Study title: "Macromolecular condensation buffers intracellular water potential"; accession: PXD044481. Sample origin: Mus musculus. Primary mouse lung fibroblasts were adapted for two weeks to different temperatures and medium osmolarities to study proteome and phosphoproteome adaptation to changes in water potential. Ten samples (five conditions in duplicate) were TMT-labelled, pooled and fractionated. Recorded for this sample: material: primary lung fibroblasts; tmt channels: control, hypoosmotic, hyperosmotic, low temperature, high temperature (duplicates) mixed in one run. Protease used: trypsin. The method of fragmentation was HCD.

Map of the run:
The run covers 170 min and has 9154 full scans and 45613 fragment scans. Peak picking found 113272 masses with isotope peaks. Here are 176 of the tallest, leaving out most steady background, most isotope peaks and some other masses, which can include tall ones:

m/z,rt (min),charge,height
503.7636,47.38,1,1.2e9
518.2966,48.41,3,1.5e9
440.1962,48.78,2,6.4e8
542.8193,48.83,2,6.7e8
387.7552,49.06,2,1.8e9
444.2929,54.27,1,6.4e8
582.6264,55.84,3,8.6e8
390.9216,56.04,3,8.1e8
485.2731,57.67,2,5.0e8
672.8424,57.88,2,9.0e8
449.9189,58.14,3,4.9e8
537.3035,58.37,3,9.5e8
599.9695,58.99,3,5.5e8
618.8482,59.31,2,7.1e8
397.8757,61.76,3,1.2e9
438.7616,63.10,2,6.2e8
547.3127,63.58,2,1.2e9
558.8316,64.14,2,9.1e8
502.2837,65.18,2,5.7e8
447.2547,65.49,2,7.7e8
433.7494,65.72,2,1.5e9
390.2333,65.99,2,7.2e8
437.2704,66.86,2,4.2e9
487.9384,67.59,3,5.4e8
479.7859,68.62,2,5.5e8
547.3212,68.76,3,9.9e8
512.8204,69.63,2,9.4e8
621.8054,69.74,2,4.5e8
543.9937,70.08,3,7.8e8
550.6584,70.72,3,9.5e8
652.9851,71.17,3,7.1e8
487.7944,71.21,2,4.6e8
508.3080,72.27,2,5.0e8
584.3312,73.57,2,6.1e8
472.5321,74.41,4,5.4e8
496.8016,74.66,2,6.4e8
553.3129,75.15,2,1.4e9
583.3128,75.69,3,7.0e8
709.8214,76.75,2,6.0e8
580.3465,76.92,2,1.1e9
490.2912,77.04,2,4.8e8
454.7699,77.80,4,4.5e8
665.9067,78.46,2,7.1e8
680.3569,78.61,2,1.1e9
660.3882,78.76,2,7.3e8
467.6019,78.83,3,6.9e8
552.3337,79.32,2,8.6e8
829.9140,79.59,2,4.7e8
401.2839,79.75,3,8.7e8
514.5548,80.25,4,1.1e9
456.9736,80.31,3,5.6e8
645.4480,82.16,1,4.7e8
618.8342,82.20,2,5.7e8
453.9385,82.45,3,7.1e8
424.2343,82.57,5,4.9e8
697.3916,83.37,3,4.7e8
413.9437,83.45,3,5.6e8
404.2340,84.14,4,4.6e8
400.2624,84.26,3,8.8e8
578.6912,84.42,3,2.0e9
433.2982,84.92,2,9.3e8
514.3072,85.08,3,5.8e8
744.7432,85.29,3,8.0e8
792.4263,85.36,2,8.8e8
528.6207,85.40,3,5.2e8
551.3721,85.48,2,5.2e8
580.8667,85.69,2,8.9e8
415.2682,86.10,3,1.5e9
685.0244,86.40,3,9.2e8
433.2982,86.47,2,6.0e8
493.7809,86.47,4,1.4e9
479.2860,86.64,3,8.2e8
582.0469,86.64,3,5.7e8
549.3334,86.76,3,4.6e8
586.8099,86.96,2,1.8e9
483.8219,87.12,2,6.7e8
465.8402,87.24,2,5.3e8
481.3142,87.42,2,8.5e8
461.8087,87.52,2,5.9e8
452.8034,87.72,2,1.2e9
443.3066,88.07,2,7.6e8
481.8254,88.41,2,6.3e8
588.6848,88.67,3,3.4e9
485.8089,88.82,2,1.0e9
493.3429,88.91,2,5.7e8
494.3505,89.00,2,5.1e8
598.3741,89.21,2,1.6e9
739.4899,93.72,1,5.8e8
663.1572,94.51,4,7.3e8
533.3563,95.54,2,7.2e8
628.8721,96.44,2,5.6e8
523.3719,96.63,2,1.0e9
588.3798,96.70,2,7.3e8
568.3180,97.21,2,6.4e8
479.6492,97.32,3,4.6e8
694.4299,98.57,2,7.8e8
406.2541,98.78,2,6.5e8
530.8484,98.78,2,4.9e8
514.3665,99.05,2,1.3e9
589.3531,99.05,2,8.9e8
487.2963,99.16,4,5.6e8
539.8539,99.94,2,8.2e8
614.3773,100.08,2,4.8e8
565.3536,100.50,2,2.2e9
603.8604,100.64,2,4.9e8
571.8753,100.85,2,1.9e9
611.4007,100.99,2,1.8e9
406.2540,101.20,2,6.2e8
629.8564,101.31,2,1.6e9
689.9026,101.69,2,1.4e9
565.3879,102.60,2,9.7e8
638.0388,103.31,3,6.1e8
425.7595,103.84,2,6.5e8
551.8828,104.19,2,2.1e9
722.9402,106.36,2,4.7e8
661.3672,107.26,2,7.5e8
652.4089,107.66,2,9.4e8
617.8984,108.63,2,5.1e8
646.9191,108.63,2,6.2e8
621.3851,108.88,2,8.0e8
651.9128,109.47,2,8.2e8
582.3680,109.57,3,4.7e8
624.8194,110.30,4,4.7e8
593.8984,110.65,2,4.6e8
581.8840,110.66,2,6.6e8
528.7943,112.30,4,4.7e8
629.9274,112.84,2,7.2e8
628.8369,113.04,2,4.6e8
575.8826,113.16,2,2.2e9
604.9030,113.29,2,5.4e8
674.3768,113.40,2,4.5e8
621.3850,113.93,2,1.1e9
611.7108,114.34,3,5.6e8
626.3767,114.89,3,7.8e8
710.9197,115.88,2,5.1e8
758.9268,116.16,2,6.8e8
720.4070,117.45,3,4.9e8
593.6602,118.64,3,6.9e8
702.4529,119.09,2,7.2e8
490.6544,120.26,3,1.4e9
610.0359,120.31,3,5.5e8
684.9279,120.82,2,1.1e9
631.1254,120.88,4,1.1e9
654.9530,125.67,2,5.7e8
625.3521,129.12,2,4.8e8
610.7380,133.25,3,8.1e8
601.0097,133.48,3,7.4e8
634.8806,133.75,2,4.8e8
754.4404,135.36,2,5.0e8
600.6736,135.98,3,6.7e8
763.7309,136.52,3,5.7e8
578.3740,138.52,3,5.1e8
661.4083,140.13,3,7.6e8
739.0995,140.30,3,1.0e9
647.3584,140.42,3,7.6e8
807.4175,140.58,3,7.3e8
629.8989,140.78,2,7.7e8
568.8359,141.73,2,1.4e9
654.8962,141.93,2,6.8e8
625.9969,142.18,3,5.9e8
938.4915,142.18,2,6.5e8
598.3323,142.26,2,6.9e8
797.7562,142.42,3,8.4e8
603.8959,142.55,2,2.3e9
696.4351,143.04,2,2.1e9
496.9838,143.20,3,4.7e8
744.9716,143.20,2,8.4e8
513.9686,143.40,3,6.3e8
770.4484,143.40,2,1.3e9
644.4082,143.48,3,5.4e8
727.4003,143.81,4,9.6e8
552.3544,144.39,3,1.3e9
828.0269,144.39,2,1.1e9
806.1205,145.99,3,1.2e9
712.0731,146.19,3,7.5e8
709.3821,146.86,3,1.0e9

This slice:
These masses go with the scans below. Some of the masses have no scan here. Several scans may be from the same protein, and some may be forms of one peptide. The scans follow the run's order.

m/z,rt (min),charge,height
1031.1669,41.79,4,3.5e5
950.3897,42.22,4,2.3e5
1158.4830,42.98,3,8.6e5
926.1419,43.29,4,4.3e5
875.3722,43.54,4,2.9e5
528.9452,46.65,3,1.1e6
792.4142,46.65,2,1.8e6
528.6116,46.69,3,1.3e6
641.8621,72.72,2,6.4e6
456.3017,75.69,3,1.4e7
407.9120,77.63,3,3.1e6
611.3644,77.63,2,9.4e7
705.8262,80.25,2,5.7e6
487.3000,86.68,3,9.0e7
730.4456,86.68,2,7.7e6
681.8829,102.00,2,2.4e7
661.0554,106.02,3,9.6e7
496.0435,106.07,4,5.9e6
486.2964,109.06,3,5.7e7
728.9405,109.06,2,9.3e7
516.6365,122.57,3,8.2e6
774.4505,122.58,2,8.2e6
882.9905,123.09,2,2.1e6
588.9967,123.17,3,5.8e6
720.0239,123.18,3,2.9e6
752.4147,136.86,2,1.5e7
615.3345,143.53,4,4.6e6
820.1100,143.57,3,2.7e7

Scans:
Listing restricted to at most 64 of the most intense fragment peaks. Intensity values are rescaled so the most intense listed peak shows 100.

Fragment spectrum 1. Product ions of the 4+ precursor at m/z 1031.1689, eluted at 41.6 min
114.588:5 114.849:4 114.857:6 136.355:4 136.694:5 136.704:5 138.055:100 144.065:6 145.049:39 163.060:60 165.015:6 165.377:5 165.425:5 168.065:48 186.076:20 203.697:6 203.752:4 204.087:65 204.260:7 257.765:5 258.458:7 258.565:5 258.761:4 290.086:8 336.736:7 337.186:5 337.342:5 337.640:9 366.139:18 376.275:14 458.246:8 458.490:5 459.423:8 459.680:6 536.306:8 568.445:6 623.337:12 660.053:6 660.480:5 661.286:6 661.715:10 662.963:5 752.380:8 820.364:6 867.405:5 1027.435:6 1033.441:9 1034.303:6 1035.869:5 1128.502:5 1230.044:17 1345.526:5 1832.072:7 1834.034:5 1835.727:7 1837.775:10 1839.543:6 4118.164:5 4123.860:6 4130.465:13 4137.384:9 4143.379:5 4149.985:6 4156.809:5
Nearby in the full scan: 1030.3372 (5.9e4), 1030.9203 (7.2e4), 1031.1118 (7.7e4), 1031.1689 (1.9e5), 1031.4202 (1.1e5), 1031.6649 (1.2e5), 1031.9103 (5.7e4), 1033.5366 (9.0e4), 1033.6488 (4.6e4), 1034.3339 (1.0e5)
Explained peaks: 376.28 -> y1 +K[TMT6plex], 536.31 -> y2 +C[Carbamidomethyl], 623.34 -> y3 +S, 752.38 -> y4 +E, 867.41 -> y5 +D, 1027.44 -> y6 +C[Carbamidomethyl], 1345.53 -> y9 +C[Carbamidomethyl]SA, 138.06 -> HexNAc fragment, 144.07 -> HexNAc fragment, 168.07 -> HexNAc-2H2O, 186.08 -> HexNAc-H2O, 204.09 -> HexNAc, 366.14 -> HexHexNAc, 820.36 -> Y1³⁺, 1128.50 -> Y0²⁺, 1230.04 -> Y1²⁺
Plausible peptides:
1) [TMT6plex]-N[Glycan:HexNAc2Hex9]ETHSIC[Carbamidomethyl]SAC[Carbamidomethyl]DESC[Carbamidomethyl]K[TMT6plex] with an M+1 precursor (good)

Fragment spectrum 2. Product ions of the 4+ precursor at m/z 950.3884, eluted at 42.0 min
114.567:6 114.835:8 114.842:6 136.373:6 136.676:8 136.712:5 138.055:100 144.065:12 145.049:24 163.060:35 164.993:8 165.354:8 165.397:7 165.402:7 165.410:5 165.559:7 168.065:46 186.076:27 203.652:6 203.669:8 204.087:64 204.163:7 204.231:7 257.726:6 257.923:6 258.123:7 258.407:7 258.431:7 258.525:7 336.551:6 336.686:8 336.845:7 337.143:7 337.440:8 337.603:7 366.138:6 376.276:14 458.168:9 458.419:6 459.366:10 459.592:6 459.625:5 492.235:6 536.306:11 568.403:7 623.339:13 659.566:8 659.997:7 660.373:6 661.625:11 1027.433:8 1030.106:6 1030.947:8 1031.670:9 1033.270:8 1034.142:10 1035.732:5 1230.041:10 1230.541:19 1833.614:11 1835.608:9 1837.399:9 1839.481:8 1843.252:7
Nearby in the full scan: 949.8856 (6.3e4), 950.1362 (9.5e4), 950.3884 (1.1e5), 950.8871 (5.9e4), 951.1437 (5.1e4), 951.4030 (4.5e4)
Explained peaks: none made
Plausible peptides: not identified

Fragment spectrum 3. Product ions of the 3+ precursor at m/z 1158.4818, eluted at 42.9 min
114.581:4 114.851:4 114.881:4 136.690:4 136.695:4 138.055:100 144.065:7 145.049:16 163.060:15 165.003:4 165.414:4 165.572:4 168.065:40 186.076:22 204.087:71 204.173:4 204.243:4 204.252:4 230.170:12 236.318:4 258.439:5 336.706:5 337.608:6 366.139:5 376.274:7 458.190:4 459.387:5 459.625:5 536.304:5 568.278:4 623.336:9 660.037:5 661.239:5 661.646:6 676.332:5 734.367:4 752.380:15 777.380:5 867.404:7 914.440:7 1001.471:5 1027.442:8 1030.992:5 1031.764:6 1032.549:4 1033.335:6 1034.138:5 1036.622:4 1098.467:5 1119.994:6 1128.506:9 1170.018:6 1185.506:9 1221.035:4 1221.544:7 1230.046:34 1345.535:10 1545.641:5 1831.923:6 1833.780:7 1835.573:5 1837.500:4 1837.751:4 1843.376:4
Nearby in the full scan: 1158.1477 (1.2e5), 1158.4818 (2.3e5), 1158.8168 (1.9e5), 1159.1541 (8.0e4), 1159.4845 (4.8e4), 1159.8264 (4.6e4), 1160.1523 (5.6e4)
Explained peaks: 376.27 -> y1 +K[TMT6plex], 536.30 -> y2 +C[Carbamidomethyl], 623.34 -> y3 +S, 752.38 -> y4 +E, 867.40 -> y5 +D, 1027.44 -> y6 +C[Carbamidomethyl], 1098.47 -> y7 +A, 1185.51 -> y8 +S, 1345.54 -> y9 +C[Carbamidomethyl], 1545.64 -> y11 +SI, 734.37 -> y4-H2O, 138.06 -> HexNAc fragment, 144.07 -> HexNAc fragment, 168.07 -> HexNAc-2H2O, 186.08 -> HexNAc-H2O, 204.09 -> HexNAc, 366.14 -> HexHexNAc, 1128.51 -> Y0²⁺, 1230.05 -> Y1²⁺, 230.17 -> cleaved tag
Plausible peptides:
1) [TMT6plex]-N[Glycan:HexNAc2Hex5]ETHSIC[Carbamidomethyl]SAC[Carbamidomethyl]DESC[Carbamidomethyl]K[TMT6plex] with an M+1 precursor (good)

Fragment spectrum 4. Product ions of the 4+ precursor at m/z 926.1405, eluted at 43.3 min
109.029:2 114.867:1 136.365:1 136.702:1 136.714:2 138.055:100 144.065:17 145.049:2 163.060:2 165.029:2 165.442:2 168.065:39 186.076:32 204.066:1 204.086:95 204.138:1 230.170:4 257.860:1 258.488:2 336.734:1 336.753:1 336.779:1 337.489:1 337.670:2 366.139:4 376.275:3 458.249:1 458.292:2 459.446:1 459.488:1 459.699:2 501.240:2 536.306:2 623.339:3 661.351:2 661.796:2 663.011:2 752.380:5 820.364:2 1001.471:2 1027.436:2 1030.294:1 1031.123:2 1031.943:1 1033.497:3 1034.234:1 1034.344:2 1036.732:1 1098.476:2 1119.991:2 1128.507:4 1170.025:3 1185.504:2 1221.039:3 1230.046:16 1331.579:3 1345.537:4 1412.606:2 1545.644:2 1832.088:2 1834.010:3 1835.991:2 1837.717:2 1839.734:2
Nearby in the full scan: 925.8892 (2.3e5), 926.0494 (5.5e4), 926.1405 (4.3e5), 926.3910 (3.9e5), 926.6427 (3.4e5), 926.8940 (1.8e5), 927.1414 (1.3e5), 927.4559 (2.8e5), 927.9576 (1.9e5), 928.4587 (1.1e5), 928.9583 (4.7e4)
Explained peaks: 376.28 -> y1 +K[TMT6plex], 536.31 -> y2 +C[Carbamidomethyl], 623.34 -> y3 +S, 752.38 -> y4 +E, 1027.44 -> y6 +C[Carbamidomethyl]D, 1098.48 -> y7 +A, 1185.50 -> y8 +S, 1345.54 -> y9 +C[Carbamidomethyl], 1545.64 -> y11 +SI, 138.06 -> HexNAc fragment, 144.07 -> HexNAc fragment, 168.07 -> HexNAc-2H2O, 186.08 -> HexNAc-H2O, 204.09 -> HexNAc, 366.14 -> HexHexNAc, 820.36 -> Y1³⁺, 1128.51 -> Y0²⁺, 1230.05 -> Y1²⁺, 1331.58 -> Y2²⁺, 1412.61 -> Y3²⁺, 230.17 -> cleaved tag
Plausible peptides:
1) [TMT6plex]-NETHSIC[Carbamidomethyl]SAC[Carbamidomethyl]DESC[Carbamidomethyl]K[TMT6plex], glycosylated (about 1445 Da of glycan, composition uncertain), taking the precursor as the M+1 isotope peak (good)

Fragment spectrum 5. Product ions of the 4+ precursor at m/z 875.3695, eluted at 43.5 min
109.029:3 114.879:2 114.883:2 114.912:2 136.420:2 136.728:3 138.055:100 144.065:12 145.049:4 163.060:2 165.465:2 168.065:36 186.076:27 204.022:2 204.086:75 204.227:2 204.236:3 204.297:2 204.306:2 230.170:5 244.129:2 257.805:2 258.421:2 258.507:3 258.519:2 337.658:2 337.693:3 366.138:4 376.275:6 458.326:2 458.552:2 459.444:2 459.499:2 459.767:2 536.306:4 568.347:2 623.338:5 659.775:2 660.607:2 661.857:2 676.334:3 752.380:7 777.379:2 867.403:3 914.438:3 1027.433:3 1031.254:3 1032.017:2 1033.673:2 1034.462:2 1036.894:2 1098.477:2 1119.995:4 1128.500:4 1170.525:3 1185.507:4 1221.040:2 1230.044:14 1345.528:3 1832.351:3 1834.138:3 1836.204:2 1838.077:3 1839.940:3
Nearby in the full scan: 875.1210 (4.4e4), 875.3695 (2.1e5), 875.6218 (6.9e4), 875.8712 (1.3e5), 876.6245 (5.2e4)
Explained peaks: 376.28 -> y1 +K[TMT6plex], 536.31 -> y2 +C[Carbamidomethyl], 623.34 -> y3 +S, 752.38 -> y4 +E, 867.40 -> y5 +D, 1027.43 -> y6 +C[Carbamidomethyl], 1098.48 -> y7 +A, 1185.51 -> y8 +S, 1345.53 -> y9 +C[Carbamidomethyl], 138.06 -> HexNAc fragment, 144.07 -> HexNAc fragment, 168.07 -> HexNAc-2H2O, 186.08 -> HexNAc-H2O, 204.09 -> HexNAc, 366.14 -> HexHexNAc, 1128.50 -> Y0²⁺, 1230.04 -> Y1²⁺, 230.17 -> cleaved tag
Plausible peptides:
1) [TMT6plex]-NETHSIC[Carbamidomethyl]SAC[Carbamidomethyl]DESC[Carbamidomethyl]K[TMT6plex] carrying about 1241 Da of N-glycan of unsettled composition, taking the precursor as the M+1 isotope peak (good)

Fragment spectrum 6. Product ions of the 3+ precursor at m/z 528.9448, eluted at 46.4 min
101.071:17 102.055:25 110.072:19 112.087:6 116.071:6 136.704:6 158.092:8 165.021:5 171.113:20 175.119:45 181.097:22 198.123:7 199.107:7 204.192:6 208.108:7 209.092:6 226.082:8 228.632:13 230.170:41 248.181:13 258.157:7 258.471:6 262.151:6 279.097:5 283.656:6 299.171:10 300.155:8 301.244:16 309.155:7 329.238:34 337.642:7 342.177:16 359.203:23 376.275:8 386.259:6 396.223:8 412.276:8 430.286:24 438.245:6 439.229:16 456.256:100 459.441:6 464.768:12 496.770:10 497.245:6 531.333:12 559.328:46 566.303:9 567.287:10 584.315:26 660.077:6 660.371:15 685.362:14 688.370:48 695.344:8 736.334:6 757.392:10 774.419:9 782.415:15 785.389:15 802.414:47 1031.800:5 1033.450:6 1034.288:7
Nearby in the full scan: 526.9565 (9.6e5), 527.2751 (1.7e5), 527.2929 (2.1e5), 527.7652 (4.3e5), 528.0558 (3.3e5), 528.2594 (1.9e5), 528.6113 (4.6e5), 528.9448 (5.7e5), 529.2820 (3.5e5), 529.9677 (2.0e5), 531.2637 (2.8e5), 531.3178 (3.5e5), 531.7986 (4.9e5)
Explained peaks: 175.12 -> y1 +R, 262.15 -> y2 +S, 359.20 -> y3 +P, 456.26 -> y4 +P, 228.63 -> y4²⁺, 584.32 -> y5 +Q, 685.36 -> y6 +T, 782.42 -> y7 +P, 329.24 -> b1 +[TMT6plex]-V, 430.29 -> b2 +T, 559.33 -> b3 +E, 688.37 -> b4 +E, 802.41 -> b5 +N, 158.09 -> y1-NH3, 342.18 -> y3-NH3, 438.25 -> y4-H2O, 439.23 -> y4-NH3, 566.30 -> y5-H2O, 567.29 -> y5-NH3, 283.66 -> y5-H2O²⁺, 412.28 -> b2-H2O, 785.39 -> b5-NH3, 301.24 -> a1, 531.33 -> a3, 660.37 -> a4, 774.42 -> a5, 171.11 -> PT-CO internal, 181.10 -> PT-H2O internal, 199.11 -> PT internal, 101.07 -> Q immonium, 102.06 -> E immonium, 112.09 -> R-NH3 immonium, 230.17 -> cleaved tag
Plausible peptides:
1) [TMT6plex]-VTEENPTQPPSR with an M+1 precursor (firm)

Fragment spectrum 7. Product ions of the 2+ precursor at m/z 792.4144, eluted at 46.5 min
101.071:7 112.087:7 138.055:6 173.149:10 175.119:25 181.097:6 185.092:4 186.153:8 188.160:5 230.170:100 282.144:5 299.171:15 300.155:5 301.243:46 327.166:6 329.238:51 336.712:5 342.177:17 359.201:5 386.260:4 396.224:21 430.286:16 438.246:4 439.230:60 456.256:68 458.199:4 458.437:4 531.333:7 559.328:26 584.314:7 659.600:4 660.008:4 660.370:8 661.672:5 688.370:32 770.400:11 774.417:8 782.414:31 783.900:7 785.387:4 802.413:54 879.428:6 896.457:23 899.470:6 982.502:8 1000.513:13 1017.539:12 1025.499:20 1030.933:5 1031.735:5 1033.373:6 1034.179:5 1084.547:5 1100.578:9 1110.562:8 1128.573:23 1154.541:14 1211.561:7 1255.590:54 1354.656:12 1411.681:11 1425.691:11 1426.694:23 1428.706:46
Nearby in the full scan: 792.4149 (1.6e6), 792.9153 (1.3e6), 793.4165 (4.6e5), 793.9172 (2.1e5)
Explained peaks: 175.12 -> y1 +R, 359.20 -> y3 +PS, 456.26 -> y4 +P, 584.31 -> y5 +Q, 782.41 -> y7 +PT, 896.46 -> y8 +N, 1025.50 -> y9 +E, 1154.54 -> y10 +E, 1255.59 -> y11 +T, 329.24 -> b1 +[TMT6plex]-V, 430.29 -> b2 +T, 559.33 -> b3 +E, 688.37 -> b4 +E, 802.41 -> b5 +N, 899.47 -> b6 +P, 1000.51 -> b7 +T, 1128.57 -> b8 +Q, 342.18 -> y3-NH3, 438.25 -> y4-H2O, 439.23 -> y4-NH3, 879.43 -> y8-NH3, 785.39 -> b5-NH3, 982.50 -> b7-H2O, 1110.56 -> b8-H2O, 301.24 -> a1, 531.33 -> a3, 774.42 -> a5, 1100.58 -> a8, 783.90 -> precursor-NH3²⁺, 185.09 -> PS internal, 282.14 -> PPS internal, 327.17 -> PTQ internal, 101.07 -> Q immonium, 112.09 -> R-NH3 immonium, 230.17 -> cleaved tag
Plausible peptides:
1) [TMT6plex]-VTEENPTQPPSR (firm)

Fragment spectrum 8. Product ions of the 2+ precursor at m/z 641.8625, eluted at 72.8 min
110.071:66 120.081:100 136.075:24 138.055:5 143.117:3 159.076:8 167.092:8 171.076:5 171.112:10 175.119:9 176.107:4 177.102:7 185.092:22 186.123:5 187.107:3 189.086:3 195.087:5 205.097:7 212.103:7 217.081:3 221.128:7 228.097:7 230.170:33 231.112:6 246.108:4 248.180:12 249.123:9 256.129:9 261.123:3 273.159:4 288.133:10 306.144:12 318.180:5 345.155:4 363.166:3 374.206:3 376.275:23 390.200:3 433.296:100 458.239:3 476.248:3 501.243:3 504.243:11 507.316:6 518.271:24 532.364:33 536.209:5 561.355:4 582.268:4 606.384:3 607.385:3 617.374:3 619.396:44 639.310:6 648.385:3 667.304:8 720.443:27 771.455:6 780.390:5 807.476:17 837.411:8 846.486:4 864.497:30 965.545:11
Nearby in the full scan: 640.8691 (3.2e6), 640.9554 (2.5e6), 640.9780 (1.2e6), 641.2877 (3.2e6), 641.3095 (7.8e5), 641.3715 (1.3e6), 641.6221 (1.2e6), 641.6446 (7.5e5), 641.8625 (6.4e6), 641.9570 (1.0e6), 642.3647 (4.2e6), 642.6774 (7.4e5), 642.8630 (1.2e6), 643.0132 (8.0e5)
Explained peaks: 376.28 -> y1 +K[TMT6plex], 433.30 -> y2 +G, 532.36 -> y3 +V, 619.40 -> y4 +S, 720.44 -> y5 +T, 807.48 -> y6 +S, 864.50 -> y7 +G, 965.55 -> y8 +T, 171.11 -> b2 +LG, 318.18 -> b3 +F, 476.25 -> b5 +TG, 846.49 -> y7-H2O, 458.24 -> b5-H2O, 143.12 -> a2, 159.08 -> TG internal, 171.08 -> ST-H2O internal, 177.10 -> GF-CO internal, 187.11 -> SV internal, 189.09 -> ST internal, 205.10 -> GF internal, 221.13 -> FT-CO internal, 228.10 -> TGS-H2O internal, 231.11 -> FT-H2O internal, 246.11 -> TGS internal, 249.12 -> FT internal, 288.13 -> GFT-H2O internal, 306.14 -> GFT internal, 363.17 -> GFTG internal, 120.08 -> F immonium, 230.17 -> cleaved tag
Plausible peptides:
1) LGFTGSTSVGK[TMT6plex] (firm)

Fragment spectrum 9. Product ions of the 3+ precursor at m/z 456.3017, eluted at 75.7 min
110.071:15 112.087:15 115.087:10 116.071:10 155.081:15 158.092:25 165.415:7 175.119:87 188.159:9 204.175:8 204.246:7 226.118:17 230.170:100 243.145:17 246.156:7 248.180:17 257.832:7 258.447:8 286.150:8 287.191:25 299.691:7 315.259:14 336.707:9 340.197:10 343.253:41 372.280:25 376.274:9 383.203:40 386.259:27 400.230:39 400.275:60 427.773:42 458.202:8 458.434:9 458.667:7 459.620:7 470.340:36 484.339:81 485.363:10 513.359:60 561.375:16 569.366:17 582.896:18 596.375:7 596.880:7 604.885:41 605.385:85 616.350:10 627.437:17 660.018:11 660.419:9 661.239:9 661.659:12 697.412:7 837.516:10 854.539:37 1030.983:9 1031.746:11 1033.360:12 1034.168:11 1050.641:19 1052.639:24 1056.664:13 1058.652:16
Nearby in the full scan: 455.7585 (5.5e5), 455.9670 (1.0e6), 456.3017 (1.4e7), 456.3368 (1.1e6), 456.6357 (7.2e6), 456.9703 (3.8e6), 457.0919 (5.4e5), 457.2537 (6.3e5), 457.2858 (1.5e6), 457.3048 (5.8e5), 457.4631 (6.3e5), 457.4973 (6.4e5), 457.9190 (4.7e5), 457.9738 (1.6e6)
Explained peaks: 175.12 -> y1 +R, 246.16 -> y2 +A, 400.23 -> y4 +PG, 854.54 -> y6 +PK[TMT6plex], 427.77 -> y6²⁺, 287.19 -> b1 +[TMT6plex]-G, 400.28 -> b2 +L, 513.36 -> b3 +L, 484.34 -> b5²⁺ +PK[TMT6plex], 561.38 -> b7²⁺ +PG, 158.09 -> y1-NH3, 286.15 -> y3-NH3, 383.20 -> y4-NH3, 837.52 -> y6-NH3, 372.28 -> a2, 485.36 -> a3, 155.08 -> PG internal, 226.12 -> PGA internal, 112.09 -> R-NH3 immonium, 230.17 -> cleaved tag
Plausible peptides:
1) [TMT6plex]-GLLPK[TMT6plex]PGAR (firm)

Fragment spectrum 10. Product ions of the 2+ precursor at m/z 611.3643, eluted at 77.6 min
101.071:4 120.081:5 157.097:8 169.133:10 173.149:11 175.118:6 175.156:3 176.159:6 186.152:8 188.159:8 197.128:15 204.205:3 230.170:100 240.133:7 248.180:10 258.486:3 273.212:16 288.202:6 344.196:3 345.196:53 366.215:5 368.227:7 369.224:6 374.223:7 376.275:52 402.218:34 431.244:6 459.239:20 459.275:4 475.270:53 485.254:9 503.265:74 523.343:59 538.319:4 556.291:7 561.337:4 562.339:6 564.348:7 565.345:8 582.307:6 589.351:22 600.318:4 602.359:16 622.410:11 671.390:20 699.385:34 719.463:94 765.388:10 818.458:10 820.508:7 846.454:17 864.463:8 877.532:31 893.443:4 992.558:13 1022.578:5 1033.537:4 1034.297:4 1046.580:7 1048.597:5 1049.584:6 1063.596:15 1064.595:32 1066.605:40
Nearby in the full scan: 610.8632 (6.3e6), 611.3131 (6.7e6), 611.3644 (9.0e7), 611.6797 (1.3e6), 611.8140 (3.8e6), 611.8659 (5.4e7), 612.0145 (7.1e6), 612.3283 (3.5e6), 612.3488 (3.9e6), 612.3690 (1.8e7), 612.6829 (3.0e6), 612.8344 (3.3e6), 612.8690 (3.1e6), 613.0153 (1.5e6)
Explained peaks: 376.28 -> y1 +K[TMT6plex], 523.34 -> y2 +F, 622.41 -> y3 +V, 719.46 -> y4 +P, 820.51 -> y5 +T, 877.53 -> y6 +G, 345.20 -> b1 +[TMT6plex]-D, 402.22 -> b2 +G, 503.27 -> b3 +T, 600.32 -> b4 +P, 699.39 -> b5 +V, 846.45 -> b6 +F, 485.25 -> b3-H2O, 582.31 -> b4-H2O, 374.22 -> a2, 475.27 -> a3, 671.39 -> a5, 818.46 -> a6, 602.36 -> precursor-H2O²⁺, 169.13 -> PV-CO internal, 197.13 -> PV internal, 344.20 -> PVF internal, 120.08 -> F immonium, 230.17 -> cleaved tag
Plausible peptides:
1) [TMT6plex]-DGTPVFK[TMT6plex] (firm)

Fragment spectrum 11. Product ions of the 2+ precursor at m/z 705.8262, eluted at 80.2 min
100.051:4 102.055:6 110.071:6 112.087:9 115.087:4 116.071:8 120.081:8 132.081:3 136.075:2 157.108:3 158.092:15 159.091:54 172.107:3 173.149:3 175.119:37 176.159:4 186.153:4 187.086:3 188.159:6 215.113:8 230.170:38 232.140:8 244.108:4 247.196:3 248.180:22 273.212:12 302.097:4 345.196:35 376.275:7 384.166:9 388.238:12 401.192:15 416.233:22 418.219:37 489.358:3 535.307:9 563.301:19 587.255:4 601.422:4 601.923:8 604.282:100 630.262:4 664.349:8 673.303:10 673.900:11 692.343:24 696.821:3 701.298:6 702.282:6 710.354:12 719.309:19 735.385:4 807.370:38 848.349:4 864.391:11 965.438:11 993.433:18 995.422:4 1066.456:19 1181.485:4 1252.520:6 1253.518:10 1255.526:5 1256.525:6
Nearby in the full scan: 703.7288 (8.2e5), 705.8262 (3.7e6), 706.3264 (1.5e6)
Explained peaks: 175.12 -> y1 +R, 232.14 -> y2 +G, 418.22 -> y3 +W, 604.28 -> y5 +GE, 719.31 -> y6 +N[Deamidated], 848.35 -> y7 +E, 995.42 -> y8 +F, 1066.46 -> y9 +A, 345.20 -> b1 +[TMT6plex]-D, 416.23 -> b2 +A, 563.30 -> b3 +F, 692.34 -> b4 +E, 807.37 -> b5 +N[Deamidated], 864.39 -> b6 +G, 993.43 -> b7 +E, 157.11 -> y1-H2O, 158.09 -> y1-NH3, 215.11 -> y2-NH3, 401.19 -> y3-NH3, 587.26 -> y5-NH3, 701.30 -> y6-H2O, 702.28 -> y6-NH3, 388.24 -> a2, 535.31 -> a3, 664.35 -> a4, 965.44 -> a7, 696.82 -> precursor-H2O²⁺, 244.11 -> WG internal, 302.10 -> EN[Deamidated]G internal, 102.06 -> E immonium, 112.09 -> R-NH3 immonium, 120.08 -> F immonium, 159.09 -> W immonium, 230.17 -> cleaved tag
Plausible peptides:
1) [TMT6plex]-DAFEN[Deamidated]GEWGR (firm)

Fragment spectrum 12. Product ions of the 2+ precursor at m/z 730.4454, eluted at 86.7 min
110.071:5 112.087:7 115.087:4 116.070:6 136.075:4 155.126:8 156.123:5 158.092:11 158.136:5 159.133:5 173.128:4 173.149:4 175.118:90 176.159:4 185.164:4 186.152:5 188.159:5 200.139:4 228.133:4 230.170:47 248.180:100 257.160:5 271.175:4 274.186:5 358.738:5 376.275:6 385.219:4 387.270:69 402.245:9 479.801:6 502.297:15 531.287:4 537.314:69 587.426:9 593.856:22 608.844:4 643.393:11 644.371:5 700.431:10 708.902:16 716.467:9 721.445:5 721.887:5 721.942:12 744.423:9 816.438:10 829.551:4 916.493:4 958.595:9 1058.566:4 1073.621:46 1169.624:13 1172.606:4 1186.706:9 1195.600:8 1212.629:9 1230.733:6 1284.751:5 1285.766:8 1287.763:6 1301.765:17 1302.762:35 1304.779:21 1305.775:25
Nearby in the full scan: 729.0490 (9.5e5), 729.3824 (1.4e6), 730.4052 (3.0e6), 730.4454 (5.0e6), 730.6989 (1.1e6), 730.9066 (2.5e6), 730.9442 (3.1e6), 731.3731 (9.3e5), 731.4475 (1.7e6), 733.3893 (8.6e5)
Explained peaks: 175.12 -> y1 +R, 274.19 -> y2 +V, 387.27 -> y3 +L, 502.30 -> y4 +D, 744.42 -> y6 +LE, 587.43 -> b1 +[TMT6plex]-K[TMT6plex], 716.47 -> b2 +E, 829.55 -> b3 +L, 958.60 -> b4 +E, 479.80 -> b4²⁺, 1073.62 -> b5 +D, 537.31 -> b5²⁺, 1186.71 -> b6 +L, 593.86 -> b6²⁺, 1285.77 -> b7 +V, 643.39 -> b7²⁺, 158.09 -> y1-NH3, 257.16 -> y2-NH3, 721.45 -> precursor-H2O²⁺, 112.09 -> R-NH3 immonium, 230.17 -> cleaved tag
Plausible peptides:
1) [TMT6plex]-K[TMT6plex]ELEDLVR (firm)

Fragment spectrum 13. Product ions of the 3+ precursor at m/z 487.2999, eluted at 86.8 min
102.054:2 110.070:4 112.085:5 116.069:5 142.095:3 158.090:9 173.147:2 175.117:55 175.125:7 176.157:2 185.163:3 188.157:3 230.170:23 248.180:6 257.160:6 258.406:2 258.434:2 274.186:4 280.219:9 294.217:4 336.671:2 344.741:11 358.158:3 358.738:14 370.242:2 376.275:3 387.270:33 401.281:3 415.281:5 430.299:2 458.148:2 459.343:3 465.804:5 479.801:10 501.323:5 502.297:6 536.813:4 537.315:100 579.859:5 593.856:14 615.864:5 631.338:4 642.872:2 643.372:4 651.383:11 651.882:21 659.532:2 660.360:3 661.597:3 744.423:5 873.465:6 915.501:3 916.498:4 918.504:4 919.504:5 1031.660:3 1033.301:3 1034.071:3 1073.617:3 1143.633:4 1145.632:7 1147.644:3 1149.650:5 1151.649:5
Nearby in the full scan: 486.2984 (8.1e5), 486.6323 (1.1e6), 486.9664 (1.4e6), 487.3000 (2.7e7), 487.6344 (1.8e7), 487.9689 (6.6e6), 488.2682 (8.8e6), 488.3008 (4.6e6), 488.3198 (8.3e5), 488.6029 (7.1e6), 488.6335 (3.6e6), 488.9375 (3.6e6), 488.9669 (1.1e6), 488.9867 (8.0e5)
Same neutral mass as scan 12, in a different charge state and at about the same time. Recurring here: that scan's b5, b5²⁺, b6²⁺, y1, y2, y3, y4 and y6.
Explained peaks: 175.12 -> y1 +R, 274.19 -> y2 +V, 387.27 -> y3 +L, 502.30 -> y4 +D, 631.34 -> y5 +E, 744.42 -> y6 +L, 873.47 -> y7 +E, 294.22 -> b1²⁺ +[TMT6plex]-K[TMT6plex], 358.74 -> b2²⁺ +E, 415.28 -> b3²⁺ +L, 479.80 -> b4²⁺ +E, 1073.62 -> b5 +D, 537.32 -> b5²⁺, 593.86 -> b6²⁺ +L, 158.09 -> y1-NH3, 257.16 -> y2-NH3, 370.24 -> y3-NH3, 358.16 -> LED internal, 102.05 -> E immonium, 112.09 -> R-NH3 immonium, 230.17 -> cleaved tag
Plausible peptides:
1) [TMT6plex]-K[TMT6plex]ELEDLVR (firm)

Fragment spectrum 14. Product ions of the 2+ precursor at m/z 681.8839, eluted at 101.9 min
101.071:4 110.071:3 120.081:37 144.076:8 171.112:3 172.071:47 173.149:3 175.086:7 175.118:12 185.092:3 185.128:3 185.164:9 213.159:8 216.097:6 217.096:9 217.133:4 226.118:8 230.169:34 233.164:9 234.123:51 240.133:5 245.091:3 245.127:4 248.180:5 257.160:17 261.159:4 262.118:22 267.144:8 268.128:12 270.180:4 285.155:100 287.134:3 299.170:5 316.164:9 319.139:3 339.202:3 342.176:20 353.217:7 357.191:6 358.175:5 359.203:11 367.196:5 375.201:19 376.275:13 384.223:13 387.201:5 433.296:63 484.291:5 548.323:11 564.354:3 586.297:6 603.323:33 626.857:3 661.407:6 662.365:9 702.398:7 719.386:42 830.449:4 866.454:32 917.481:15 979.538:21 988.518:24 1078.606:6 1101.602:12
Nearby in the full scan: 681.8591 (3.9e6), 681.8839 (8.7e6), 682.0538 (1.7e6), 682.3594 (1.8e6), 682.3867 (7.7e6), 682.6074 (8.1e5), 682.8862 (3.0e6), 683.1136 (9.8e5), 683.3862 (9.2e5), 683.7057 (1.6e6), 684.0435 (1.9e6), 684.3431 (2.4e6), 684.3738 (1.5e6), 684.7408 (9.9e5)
Explained peaks: 376.28 -> y1 +K[TMT6plex], 433.30 -> y2 +G, 548.32 -> y3 +D, 662.37 -> y4 +N, 719.39 -> y5 +G, 866.45 -> y6 +F, 979.54 -> y7 +L, 1078.61 -> y8 +V, 172.07 -> b2 +NG, 285.16 -> b3 +L, 384.22 -> b4 +V, 267.14 -> b3-H2O, 268.13 -> b3-NH3, 367.20 -> b4-NH3, 144.08 -> a2, 257.16 -> a3, 171.11 -> GL internal, 185.16 -> LV-CO internal, 213.16 -> LV internal, 233.16 -> LF-CO internal, 261.16 -> LF internal, 270.18 -> GLV internal, 319.14 -> FGN internal, 120.08 -> F immonium, 230.17 -> cleaved tag
Plausible peptides:
1) NGLVLFGNDGK[TMT6plex] (firm)

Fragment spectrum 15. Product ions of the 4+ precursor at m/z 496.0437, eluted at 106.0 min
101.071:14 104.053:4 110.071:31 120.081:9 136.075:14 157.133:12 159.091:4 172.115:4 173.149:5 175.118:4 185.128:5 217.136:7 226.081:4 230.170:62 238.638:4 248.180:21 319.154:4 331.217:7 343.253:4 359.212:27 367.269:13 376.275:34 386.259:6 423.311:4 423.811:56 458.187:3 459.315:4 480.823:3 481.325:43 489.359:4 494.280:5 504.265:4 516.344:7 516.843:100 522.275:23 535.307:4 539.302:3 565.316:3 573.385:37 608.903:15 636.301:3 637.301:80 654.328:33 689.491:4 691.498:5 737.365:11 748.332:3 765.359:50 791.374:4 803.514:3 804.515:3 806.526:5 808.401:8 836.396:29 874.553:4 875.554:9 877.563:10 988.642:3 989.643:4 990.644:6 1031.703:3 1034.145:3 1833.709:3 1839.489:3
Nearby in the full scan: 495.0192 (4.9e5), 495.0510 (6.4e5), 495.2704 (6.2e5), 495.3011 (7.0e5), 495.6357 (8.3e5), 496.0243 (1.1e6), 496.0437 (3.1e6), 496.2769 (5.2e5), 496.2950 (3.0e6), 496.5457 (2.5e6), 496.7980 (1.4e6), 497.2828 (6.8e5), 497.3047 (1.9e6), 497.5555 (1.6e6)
Explained peaks: 376.28 -> y1 +K[TMT6plex], 367.27 -> y2²⁺ +K[TMT6plex], 423.81 -> y3²⁺ +L, 481.33 -> y4²⁺ +D, 516.84 -> y5²⁺ +A, 573.39 -> y6²⁺ +L, 608.90 -> y7²⁺ +A, 359.21 -> b1 +[TMT6plex]-E, 522.28 -> b2 +Y, 637.30 -> b3 +D, 765.36 -> b4 +Q, 836.40 -> b5 +A, 504.27 -> b2-H2O, 748.33 -> b4-NH3, 331.22 -> a1, 494.28 -> a2, 737.37 -> a4, 808.40 -> a5, 157.13 -> AL-CO internal, 185.13 -> AL internal, 101.07 -> Q immonium, 136.08 -> Y immonium, 230.17 -> cleaved tag
Plausible peptides:
1) [TMT6plex]-EYDQALADLK[TMT6plex]K[TMT6plex] (firm)

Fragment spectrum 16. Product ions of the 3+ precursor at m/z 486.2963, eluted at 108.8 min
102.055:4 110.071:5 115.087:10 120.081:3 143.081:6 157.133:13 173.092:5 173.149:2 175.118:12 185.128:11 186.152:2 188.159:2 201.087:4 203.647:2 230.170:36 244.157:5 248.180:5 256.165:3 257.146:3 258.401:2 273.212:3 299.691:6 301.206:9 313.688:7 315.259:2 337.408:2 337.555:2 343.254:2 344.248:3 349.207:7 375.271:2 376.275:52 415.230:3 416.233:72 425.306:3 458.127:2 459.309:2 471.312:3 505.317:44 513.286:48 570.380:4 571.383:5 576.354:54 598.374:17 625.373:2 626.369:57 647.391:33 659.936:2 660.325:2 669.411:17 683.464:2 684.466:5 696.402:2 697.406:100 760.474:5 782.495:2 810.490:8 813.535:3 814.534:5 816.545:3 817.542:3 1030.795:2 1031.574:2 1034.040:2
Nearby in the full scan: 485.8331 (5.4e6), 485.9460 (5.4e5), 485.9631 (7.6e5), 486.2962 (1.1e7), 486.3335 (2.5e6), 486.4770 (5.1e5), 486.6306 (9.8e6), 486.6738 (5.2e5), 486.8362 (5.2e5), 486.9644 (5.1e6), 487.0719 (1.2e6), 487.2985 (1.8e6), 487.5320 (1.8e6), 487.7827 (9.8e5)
Explained peaks: 376.28 -> y1 +K[TMT6plex], 505.32 -> y2 +E, 576.35 -> y3 +A, 647.39 -> y4 +A, 760.47 -> y5 +L, 301.21 -> b1 +[TMT6plex]-A, 416.23 -> b2 +D, 513.29 -> b3 +P, 626.37 -> b4 +L, 697.41 -> b5 +A, 810.49 -> b6 +L, 244.16 -> y2-H2O²⁺, 273.21 -> a1, 598.37 -> a4, 669.41 -> a5, 782.50 -> a6, 115.09 -> AA-CO internal, 143.08 -> AA internal, 157.13 -> LA-CO internal, 173.09 -> AE-CO internal, 185.13 -> LA internal, 201.09 -> AE internal, 256.17 -> ALA internal, 102.06 -> E immonium, 230.17 -> cleaved tag
Plausible peptides:
1) [TMT6plex]-ADPLALAAEK[TMT6plex] (firm)

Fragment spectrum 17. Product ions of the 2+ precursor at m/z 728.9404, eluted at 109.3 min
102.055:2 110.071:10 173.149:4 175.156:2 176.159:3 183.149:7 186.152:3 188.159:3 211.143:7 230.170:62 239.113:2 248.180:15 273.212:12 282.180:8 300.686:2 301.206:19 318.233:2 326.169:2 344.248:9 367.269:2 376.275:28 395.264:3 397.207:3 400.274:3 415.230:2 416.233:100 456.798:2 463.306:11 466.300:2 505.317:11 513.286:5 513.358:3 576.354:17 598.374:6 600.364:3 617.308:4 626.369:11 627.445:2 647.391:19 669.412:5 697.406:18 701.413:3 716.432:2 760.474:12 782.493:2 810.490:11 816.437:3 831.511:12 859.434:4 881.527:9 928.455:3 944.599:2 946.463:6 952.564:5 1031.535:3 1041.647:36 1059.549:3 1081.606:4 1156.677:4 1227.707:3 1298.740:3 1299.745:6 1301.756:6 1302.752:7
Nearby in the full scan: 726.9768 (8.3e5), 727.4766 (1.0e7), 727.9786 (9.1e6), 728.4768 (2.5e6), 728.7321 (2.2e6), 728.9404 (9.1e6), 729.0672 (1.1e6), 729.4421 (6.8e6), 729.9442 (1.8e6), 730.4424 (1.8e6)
Same neutral mass as scan 16, at another charge. Shared peaks include scan 16's b4, b5, b6, y1, y2, y3, y4 and y5.
Explained peaks: 376.28 -> y1 +K[TMT6plex], 505.32 -> y2 +E, 576.35 -> y3 +A, 647.39 -> y4 +A, 760.47 -> y5 +L, 831.51 -> y6 +A, 944.60 -> y7 +L, 1041.65 -> y8 +P, 1156.68 -> y9 +D, 301.21 -> b1 +[TMT6plex]-A, 416.23 -> b2 +D, 513.29 -> b3 +P, 626.37 -> b4 +L, 697.41 -> b5 +A, 810.49 -> b6 +L, 881.53 -> b7 +A, 952.56 -> b8 +A, 1081.61 -> b9 +E, 273.21 -> a1, 598.37 -> a4, 669.41 -> a5, 782.49 -> a6, 183.15 -> PL-CO internal, 211.14 -> PL internal, 282.18 -> PLA internal, 326.17 -> DPL internal, 395.26 -> PLAL internal, 397.21 -> DPLA internal, 466.30 -> PLALA internal, 102.06 -> E immonium, 230.17 -> cleaved tag
Plausible peptides:
1) [TMT6plex]-ADPLALAAEK[TMT6plex] (firm)

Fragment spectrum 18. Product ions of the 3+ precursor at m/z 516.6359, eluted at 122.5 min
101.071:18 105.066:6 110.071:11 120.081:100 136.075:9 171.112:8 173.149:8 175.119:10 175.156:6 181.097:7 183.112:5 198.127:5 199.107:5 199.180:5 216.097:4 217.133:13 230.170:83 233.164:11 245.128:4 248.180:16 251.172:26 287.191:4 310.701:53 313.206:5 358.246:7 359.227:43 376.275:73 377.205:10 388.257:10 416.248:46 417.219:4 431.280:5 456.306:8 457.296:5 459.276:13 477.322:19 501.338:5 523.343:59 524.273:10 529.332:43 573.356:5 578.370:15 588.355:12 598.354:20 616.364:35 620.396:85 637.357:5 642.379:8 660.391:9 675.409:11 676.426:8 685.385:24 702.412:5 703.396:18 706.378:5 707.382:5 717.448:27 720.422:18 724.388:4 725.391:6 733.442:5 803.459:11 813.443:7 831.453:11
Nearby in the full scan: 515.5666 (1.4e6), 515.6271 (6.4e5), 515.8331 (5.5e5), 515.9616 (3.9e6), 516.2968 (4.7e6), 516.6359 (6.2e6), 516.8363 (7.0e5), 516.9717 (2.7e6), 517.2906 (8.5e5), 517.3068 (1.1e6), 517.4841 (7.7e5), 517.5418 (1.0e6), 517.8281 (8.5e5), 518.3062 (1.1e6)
Explained peaks: 376.28 -> y1 +K[TMT6plex], 523.34 -> y2 +F, 620.40 -> y3 +P, 310.70 -> y3²⁺, 717.45 -> y4 +P, 359.23 -> y4²⁺, 416.25 -> b1 +[TMT6plex]-W, 529.33 -> b2 +L, 616.36 -> b3 +S, 703.40 -> b4 +S, 831.45 -> b5 +Q, 598.35 -> b3-H2O, 685.39 -> b4-H2O, 813.44 -> b5-H2O, 388.26 -> a1, 501.34 -> a2, 803.46 -> a5, 216.10 -> SQ internal, 217.13 -> PF-CO internal, 245.13 -> PF internal, 101.07 -> Q immonium, 120.08 -> F immonium, 230.17 -> cleaved tag
Plausible peptides:
1) [TMT6plex]-WLSSQPPFK[TMT6plex] (firm)

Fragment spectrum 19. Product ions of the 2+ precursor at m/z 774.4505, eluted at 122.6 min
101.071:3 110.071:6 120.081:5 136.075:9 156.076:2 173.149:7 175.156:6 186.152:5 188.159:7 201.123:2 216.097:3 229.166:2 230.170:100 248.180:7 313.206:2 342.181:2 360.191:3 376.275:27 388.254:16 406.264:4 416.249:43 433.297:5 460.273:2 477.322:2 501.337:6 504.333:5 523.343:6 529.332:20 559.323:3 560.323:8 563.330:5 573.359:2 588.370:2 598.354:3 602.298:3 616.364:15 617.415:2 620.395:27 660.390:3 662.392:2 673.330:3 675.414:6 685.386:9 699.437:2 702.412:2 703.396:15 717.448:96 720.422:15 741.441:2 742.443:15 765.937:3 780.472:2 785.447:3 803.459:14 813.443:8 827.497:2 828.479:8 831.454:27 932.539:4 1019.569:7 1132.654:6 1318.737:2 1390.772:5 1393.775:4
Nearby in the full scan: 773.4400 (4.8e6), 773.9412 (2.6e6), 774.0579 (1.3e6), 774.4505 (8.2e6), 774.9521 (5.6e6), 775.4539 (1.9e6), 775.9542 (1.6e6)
Same neutral mass as scan 18, at another charge and at about the same time. Shared peaks include scan 18's b2, b3, b4, b5, y1, y2, y3 and y4.
Explained peaks: 376.28 -> y1 +K[TMT6plex], 523.34 -> y2 +F, 620.40 -> y3 +P, 717.45 -> y4 +P, 932.54 -> y6 +SQ, 1019.57 -> y7 +S, 1132.65 -> y8 +L, 416.25 -> b1 +[TMT6plex]-W, 529.33 -> b2 +L, 616.36 -> b3 +S, 703.40 -> b4 +S, 831.45 -> b5 +Q, 699.44 -> y4-H2O, 828.48 -> y5-NH3, 598.35 -> b3-H2O, 685.39 -> b4-H2O, 813.44 -> b5-H2O, 388.25 -> a1, 501.34 -> a2, 588.37 -> a3, 803.46 -> a5, 765.94 -> precursor-NH3²⁺, 201.12 -> LS internal, 216.10 -> SQ internal, 342.18 -> PPF internal, 101.07 -> Q immonium, 120.08 -> F immonium, 230.17 -> cleaved tag
Plausible peptides:
1) [TMT6plex]-WLSSQPPFK[TMT6plex] (firm)

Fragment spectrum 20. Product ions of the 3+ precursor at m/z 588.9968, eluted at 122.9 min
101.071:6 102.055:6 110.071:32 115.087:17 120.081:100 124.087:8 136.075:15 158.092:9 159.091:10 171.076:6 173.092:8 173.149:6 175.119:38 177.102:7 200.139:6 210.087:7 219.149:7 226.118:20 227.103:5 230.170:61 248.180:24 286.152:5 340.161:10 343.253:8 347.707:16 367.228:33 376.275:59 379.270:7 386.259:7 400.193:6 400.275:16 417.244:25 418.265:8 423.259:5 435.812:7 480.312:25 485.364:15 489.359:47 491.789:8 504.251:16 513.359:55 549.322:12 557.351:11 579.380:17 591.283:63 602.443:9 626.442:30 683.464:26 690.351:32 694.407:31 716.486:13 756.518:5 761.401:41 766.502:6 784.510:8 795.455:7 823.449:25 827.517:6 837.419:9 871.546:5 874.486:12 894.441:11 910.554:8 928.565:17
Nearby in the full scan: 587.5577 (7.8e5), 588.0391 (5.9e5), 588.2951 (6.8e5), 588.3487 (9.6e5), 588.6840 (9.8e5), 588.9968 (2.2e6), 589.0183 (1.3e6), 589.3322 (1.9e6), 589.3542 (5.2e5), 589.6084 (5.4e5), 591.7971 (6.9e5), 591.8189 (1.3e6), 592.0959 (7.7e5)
Explained peaks: 175.12 -> y1 +R, 504.25 -> y4 +SNQ, 591.28 -> y5 +S, 690.35 -> y6 +V, 837.42 -> y7 +F, 894.44 -> y8 +G, 343.25 -> b1 +[TMT6plex]-L, 400.28 -> b2 +G, 513.36 -> b3 +L, 626.44 -> b4 +L, 683.46 -> b5 +G, 784.51 -> b6 +T, 871.55 -> b7 +S, 928.57 -> b8 +G, 158.09 -> y1-NH3, 286.15 -> y2-NH3, 400.19 -> y3-NH3, 766.50 -> b6-H2O, 910.55 -> b8-H2O, 485.36 -> a3, 756.52 -> a6, 101.07 -> Q immonium, 120.08 -> F immonium, 230.17 -> cleaved tag
Plausible peptides:
1) [TMT6plex]-LGLLGTSGFVSSNQR (firm)
Further peaks fit a co-eluting peptide: [TMT6plex]-HLVDEPQNLIK[TMT6plex]/3 at m/z 588.68, with 376.28 -> y1, 480.31 -> b2, 489.36 -> y2, 579.38 -> b3, 602.44 -> y3, 694.41 -> b4, 716.49 -> y4, 823.45 -> b5

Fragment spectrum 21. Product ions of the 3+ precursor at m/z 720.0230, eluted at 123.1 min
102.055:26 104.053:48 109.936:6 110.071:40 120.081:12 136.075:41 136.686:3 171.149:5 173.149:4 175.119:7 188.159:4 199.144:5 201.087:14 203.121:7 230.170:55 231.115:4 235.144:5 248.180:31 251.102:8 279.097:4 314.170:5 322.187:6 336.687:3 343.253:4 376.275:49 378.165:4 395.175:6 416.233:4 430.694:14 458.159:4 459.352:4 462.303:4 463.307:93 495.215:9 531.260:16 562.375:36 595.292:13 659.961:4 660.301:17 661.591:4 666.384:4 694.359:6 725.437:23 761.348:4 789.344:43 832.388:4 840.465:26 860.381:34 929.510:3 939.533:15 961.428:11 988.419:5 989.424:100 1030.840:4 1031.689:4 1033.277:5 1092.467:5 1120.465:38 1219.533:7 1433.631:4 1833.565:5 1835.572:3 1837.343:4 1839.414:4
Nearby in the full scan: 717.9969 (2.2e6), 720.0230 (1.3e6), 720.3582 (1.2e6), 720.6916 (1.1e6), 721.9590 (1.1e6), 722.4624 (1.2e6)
Explained peaks: 376.28 -> y1 +K[TMT6plex], 463.31 -> y2 +S, 562.38 -> y3 +V, 725.44 -> y4 +Y, 840.47 -> y5 +D, 939.53 -> y6 +V, 416.23 -> b2 +[TMT6plex]-GE, 531.26 -> b3 +D, 660.30 -> b4 +E, 789.34 -> b5 +E, 860.38 -> b6 +A, 989.42 -> b7 +E, 1120.47 -> b8 +M, 1219.53 -> b9 +V, 1433.63 -> b11 +VD, 761.35 -> a5, 832.39 -> a6, 961.43 -> a7, 1092.47 -> a8, 171.15 -> VV-CO internal, 199.14 -> VV internal, 201.09 -> EA internal, 203.12 -> MV-CO internal, 231.12 -> MV internal, 251.10 -> DY-CO internal, 279.10 -> DY internal, 314.17 -> VVD internal, 378.17 -> VDY internal, 102.06 -> E immonium, 104.05 -> M immonium, 136.08 -> Y immonium, 230.17 -> cleaved tag
Plausible peptides:
1) [TMT6plex]-GEDEEAEMVVDYVSK[TMT6plex] (firm)

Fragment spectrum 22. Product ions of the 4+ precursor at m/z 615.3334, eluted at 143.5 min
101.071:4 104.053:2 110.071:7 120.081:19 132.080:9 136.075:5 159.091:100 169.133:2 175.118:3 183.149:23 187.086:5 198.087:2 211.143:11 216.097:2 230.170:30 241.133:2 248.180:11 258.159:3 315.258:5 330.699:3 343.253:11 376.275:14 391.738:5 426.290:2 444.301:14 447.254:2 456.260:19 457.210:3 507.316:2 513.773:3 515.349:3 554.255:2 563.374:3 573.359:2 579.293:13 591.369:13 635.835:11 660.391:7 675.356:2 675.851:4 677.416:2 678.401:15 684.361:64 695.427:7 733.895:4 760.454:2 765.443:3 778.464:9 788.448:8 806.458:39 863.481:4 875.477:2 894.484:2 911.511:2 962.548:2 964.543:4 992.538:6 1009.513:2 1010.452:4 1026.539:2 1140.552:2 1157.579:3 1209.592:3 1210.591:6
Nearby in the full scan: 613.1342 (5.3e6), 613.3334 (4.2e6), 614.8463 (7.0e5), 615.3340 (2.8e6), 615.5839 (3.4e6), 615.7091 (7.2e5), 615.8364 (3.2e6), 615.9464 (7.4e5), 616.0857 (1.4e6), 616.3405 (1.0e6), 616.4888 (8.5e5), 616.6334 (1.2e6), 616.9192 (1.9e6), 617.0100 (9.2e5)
Explained peaks: 376.28 -> y1 +K[TMT6plex], 391.74 -> y4²⁺ +SYR, 911.51 -> y5 +E, 456.26 -> y5²⁺, 1026.54 -> y6 +D, 513.77 -> y6²⁺, 1157.58 -> y7 +M, 579.29 -> y7²⁺, 635.84 -> y8²⁺ +L, 684.36 -> y9²⁺ +P, 733.90 -> y10²⁺ +V, 343.25 -> b1 +[TMT6plex]-I, 444.30 -> b2 +T, 591.37 -> b3 +F, 678.40 -> b4 +S, 806.46 -> b5 +Q, 992.54 -> b6 +W, 515.35 -> y2-NH3, 765.44 -> y4-NH3, 894.48 -> y5-NH3, 447.25 -> y5-H2O²⁺, 1009.51 -> y6-NH3, 1140.55 -> y7-NH3, 675.36 -> y9-H2O²⁺, 675.85 -> y9-NH3²⁺, 426.29 -> b2-H2O, 573.36 -> b3-H2O, 660.39 -> b4-H2O, 788.45 -> b5-H2O, 315.26 -> a1, 563.37 -> a3, 778.46 -> a5, 964.54 -> a6, 183.15 -> PL-CO internal, 198.09 -> SQ-H2O internal, 211.14 -> PL internal, 216.10 -> SQ internal, 457.21 -> PLMD internal, 101.07 -> Q immonium, 104.05 -> M immonium, 120.08 -> F immonium, 136.08 -> Y immonium, 159.09 -> W immonium, 230.17 -> cleaved tag
Plausible peptides:
1) [TMT6plex]-ITFSQWVPLMDESYRK[TMT6plex] (firm)

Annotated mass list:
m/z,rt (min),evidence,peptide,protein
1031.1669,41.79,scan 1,[TMT6plex]-N[Glycan:HexNAc2Hex9]ETHSIC[Carbamidomethyl]SAC[Carbamidomethyl]DESC[Carbamidomethyl]K[TMT6plex] with an M+1 precursor,Creld2
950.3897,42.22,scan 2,unassigned,-
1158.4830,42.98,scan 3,[TMT6plex]-N[Glycan:HexNAc2Hex5]ETHSIC[Carbamidomethyl]SAC[Carbamidomethyl]DESC[Carbamidomethyl]K[TMT6plex] with an M+1 precursor,Creld2
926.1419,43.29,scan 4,"[TMT6plex]-NETHSIC[Carbamidomethyl]SAC[Carbamidomethyl]DESC[Carbamidomethyl]K[TMT6plex] with an N-glycan of about 1445 Da, composition not settled, taking the precursor as the M+1 isotope peak",Creld2
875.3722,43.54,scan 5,"[TMT6plex]-NETHSIC[Carbamidomethyl]SAC[Carbamidomethyl]DESC[Carbamidomethyl]K[TMT6plex], glycosylated (about 1241 Da of glycan, composition uncertain), taking the precursor as the M+1 isotope peak",Creld2
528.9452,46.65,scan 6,[TMT6plex]-VTEENPTQPPSR with an M+1 precursor,Creld2
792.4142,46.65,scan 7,[TMT6plex]-VTEENPTQPPSR,Creld2
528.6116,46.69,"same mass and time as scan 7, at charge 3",[TMT6plex]-VTEENPTQPPSR,Creld2
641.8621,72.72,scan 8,LGFTGSTSVGK[TMT6plex],Aldh1l2
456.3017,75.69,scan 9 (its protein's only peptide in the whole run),[TMT6plex]-GLLPK[TMT6plex]PGAR,Slco2a1 (rests on one peptide)
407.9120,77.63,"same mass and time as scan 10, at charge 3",[TMT6plex]-DGTPVFK[TMT6plex],Aldh1l2
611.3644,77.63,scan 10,[TMT6plex]-DGTPVFK[TMT6plex],Aldh1l2
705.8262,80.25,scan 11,[TMT6plex]-DAFEN[Deamidated]GEWGR,Aldh1l2
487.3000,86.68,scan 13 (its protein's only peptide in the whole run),[TMT6plex]-K[TMT6plex]ELEDLVR,Sirt2 (rests on one peptide)
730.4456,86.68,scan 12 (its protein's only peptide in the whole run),[TMT6plex]-K[TMT6plex]ELEDLVR,Sirt2 (rests on one peptide)
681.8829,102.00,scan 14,NGLVLFGNDGK[TMT6plex],Aldh1l2
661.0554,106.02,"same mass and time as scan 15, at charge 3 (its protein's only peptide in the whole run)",[TMT6plex]-EYDQALADLK[TMT6plex]K[TMT6plex],Ppid (rests on one peptide)
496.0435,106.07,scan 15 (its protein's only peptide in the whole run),[TMT6plex]-EYDQALADLK[TMT6plex]K[TMT6plex],Ppid (rests on one peptide)
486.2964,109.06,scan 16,[TMT6plex]-ADPLALAAEK[TMT6plex],Aldh1l2
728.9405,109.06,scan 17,[TMT6plex]-ADPLALAAEK[TMT6plex],Aldh1l2
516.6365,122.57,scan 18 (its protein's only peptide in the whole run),[TMT6plex]-WLSSQPPFK[TMT6plex],Ccnt1 (rests on one peptide)
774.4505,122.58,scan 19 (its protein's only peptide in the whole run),[TMT6plex]-WLSSQPPFK[TMT6plex],Ccnt1 (rests on one peptide)
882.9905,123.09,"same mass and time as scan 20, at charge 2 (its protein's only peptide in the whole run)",[TMT6plex]-LGLLGTSGFVSSNQR,Samd4a (rests on one peptide)
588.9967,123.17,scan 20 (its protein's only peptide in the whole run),[TMT6plex]-LGLLGTSGFVSSNQR,Samd4a (rests on one peptide)
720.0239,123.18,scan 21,[TMT6plex]-GEDEEAEMVVDYVSK[TMT6plex],Aldh1l2
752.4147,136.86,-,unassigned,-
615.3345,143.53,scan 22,[TMT6plex]-ITFSQWVPLMDESYRK[TMT6plex],Ephx2
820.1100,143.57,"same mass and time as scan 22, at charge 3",[TMT6plex]-ITFSQWVPLMDESYRK[TMT6plex],Ephx2

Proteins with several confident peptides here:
- Scans 1, 3, 4, 5, 6 and 7: 2 peptides of Protein disulfide isomerase Creld2 (Creld2, Q9CYA0). These scans cover residues 188-202 and 336-347 of its 350 residues.
- Scans 8, 10, 11, 14, 16, 17 and 21: 6 peptides of Mitochondrial 10-formyltetrahydrofolate dehydrogenase (Aldh1l2, Q8K009). These scans cover residues 61-77, 296-306, 418-432, 491-500 and 667-677 of its 923 residues.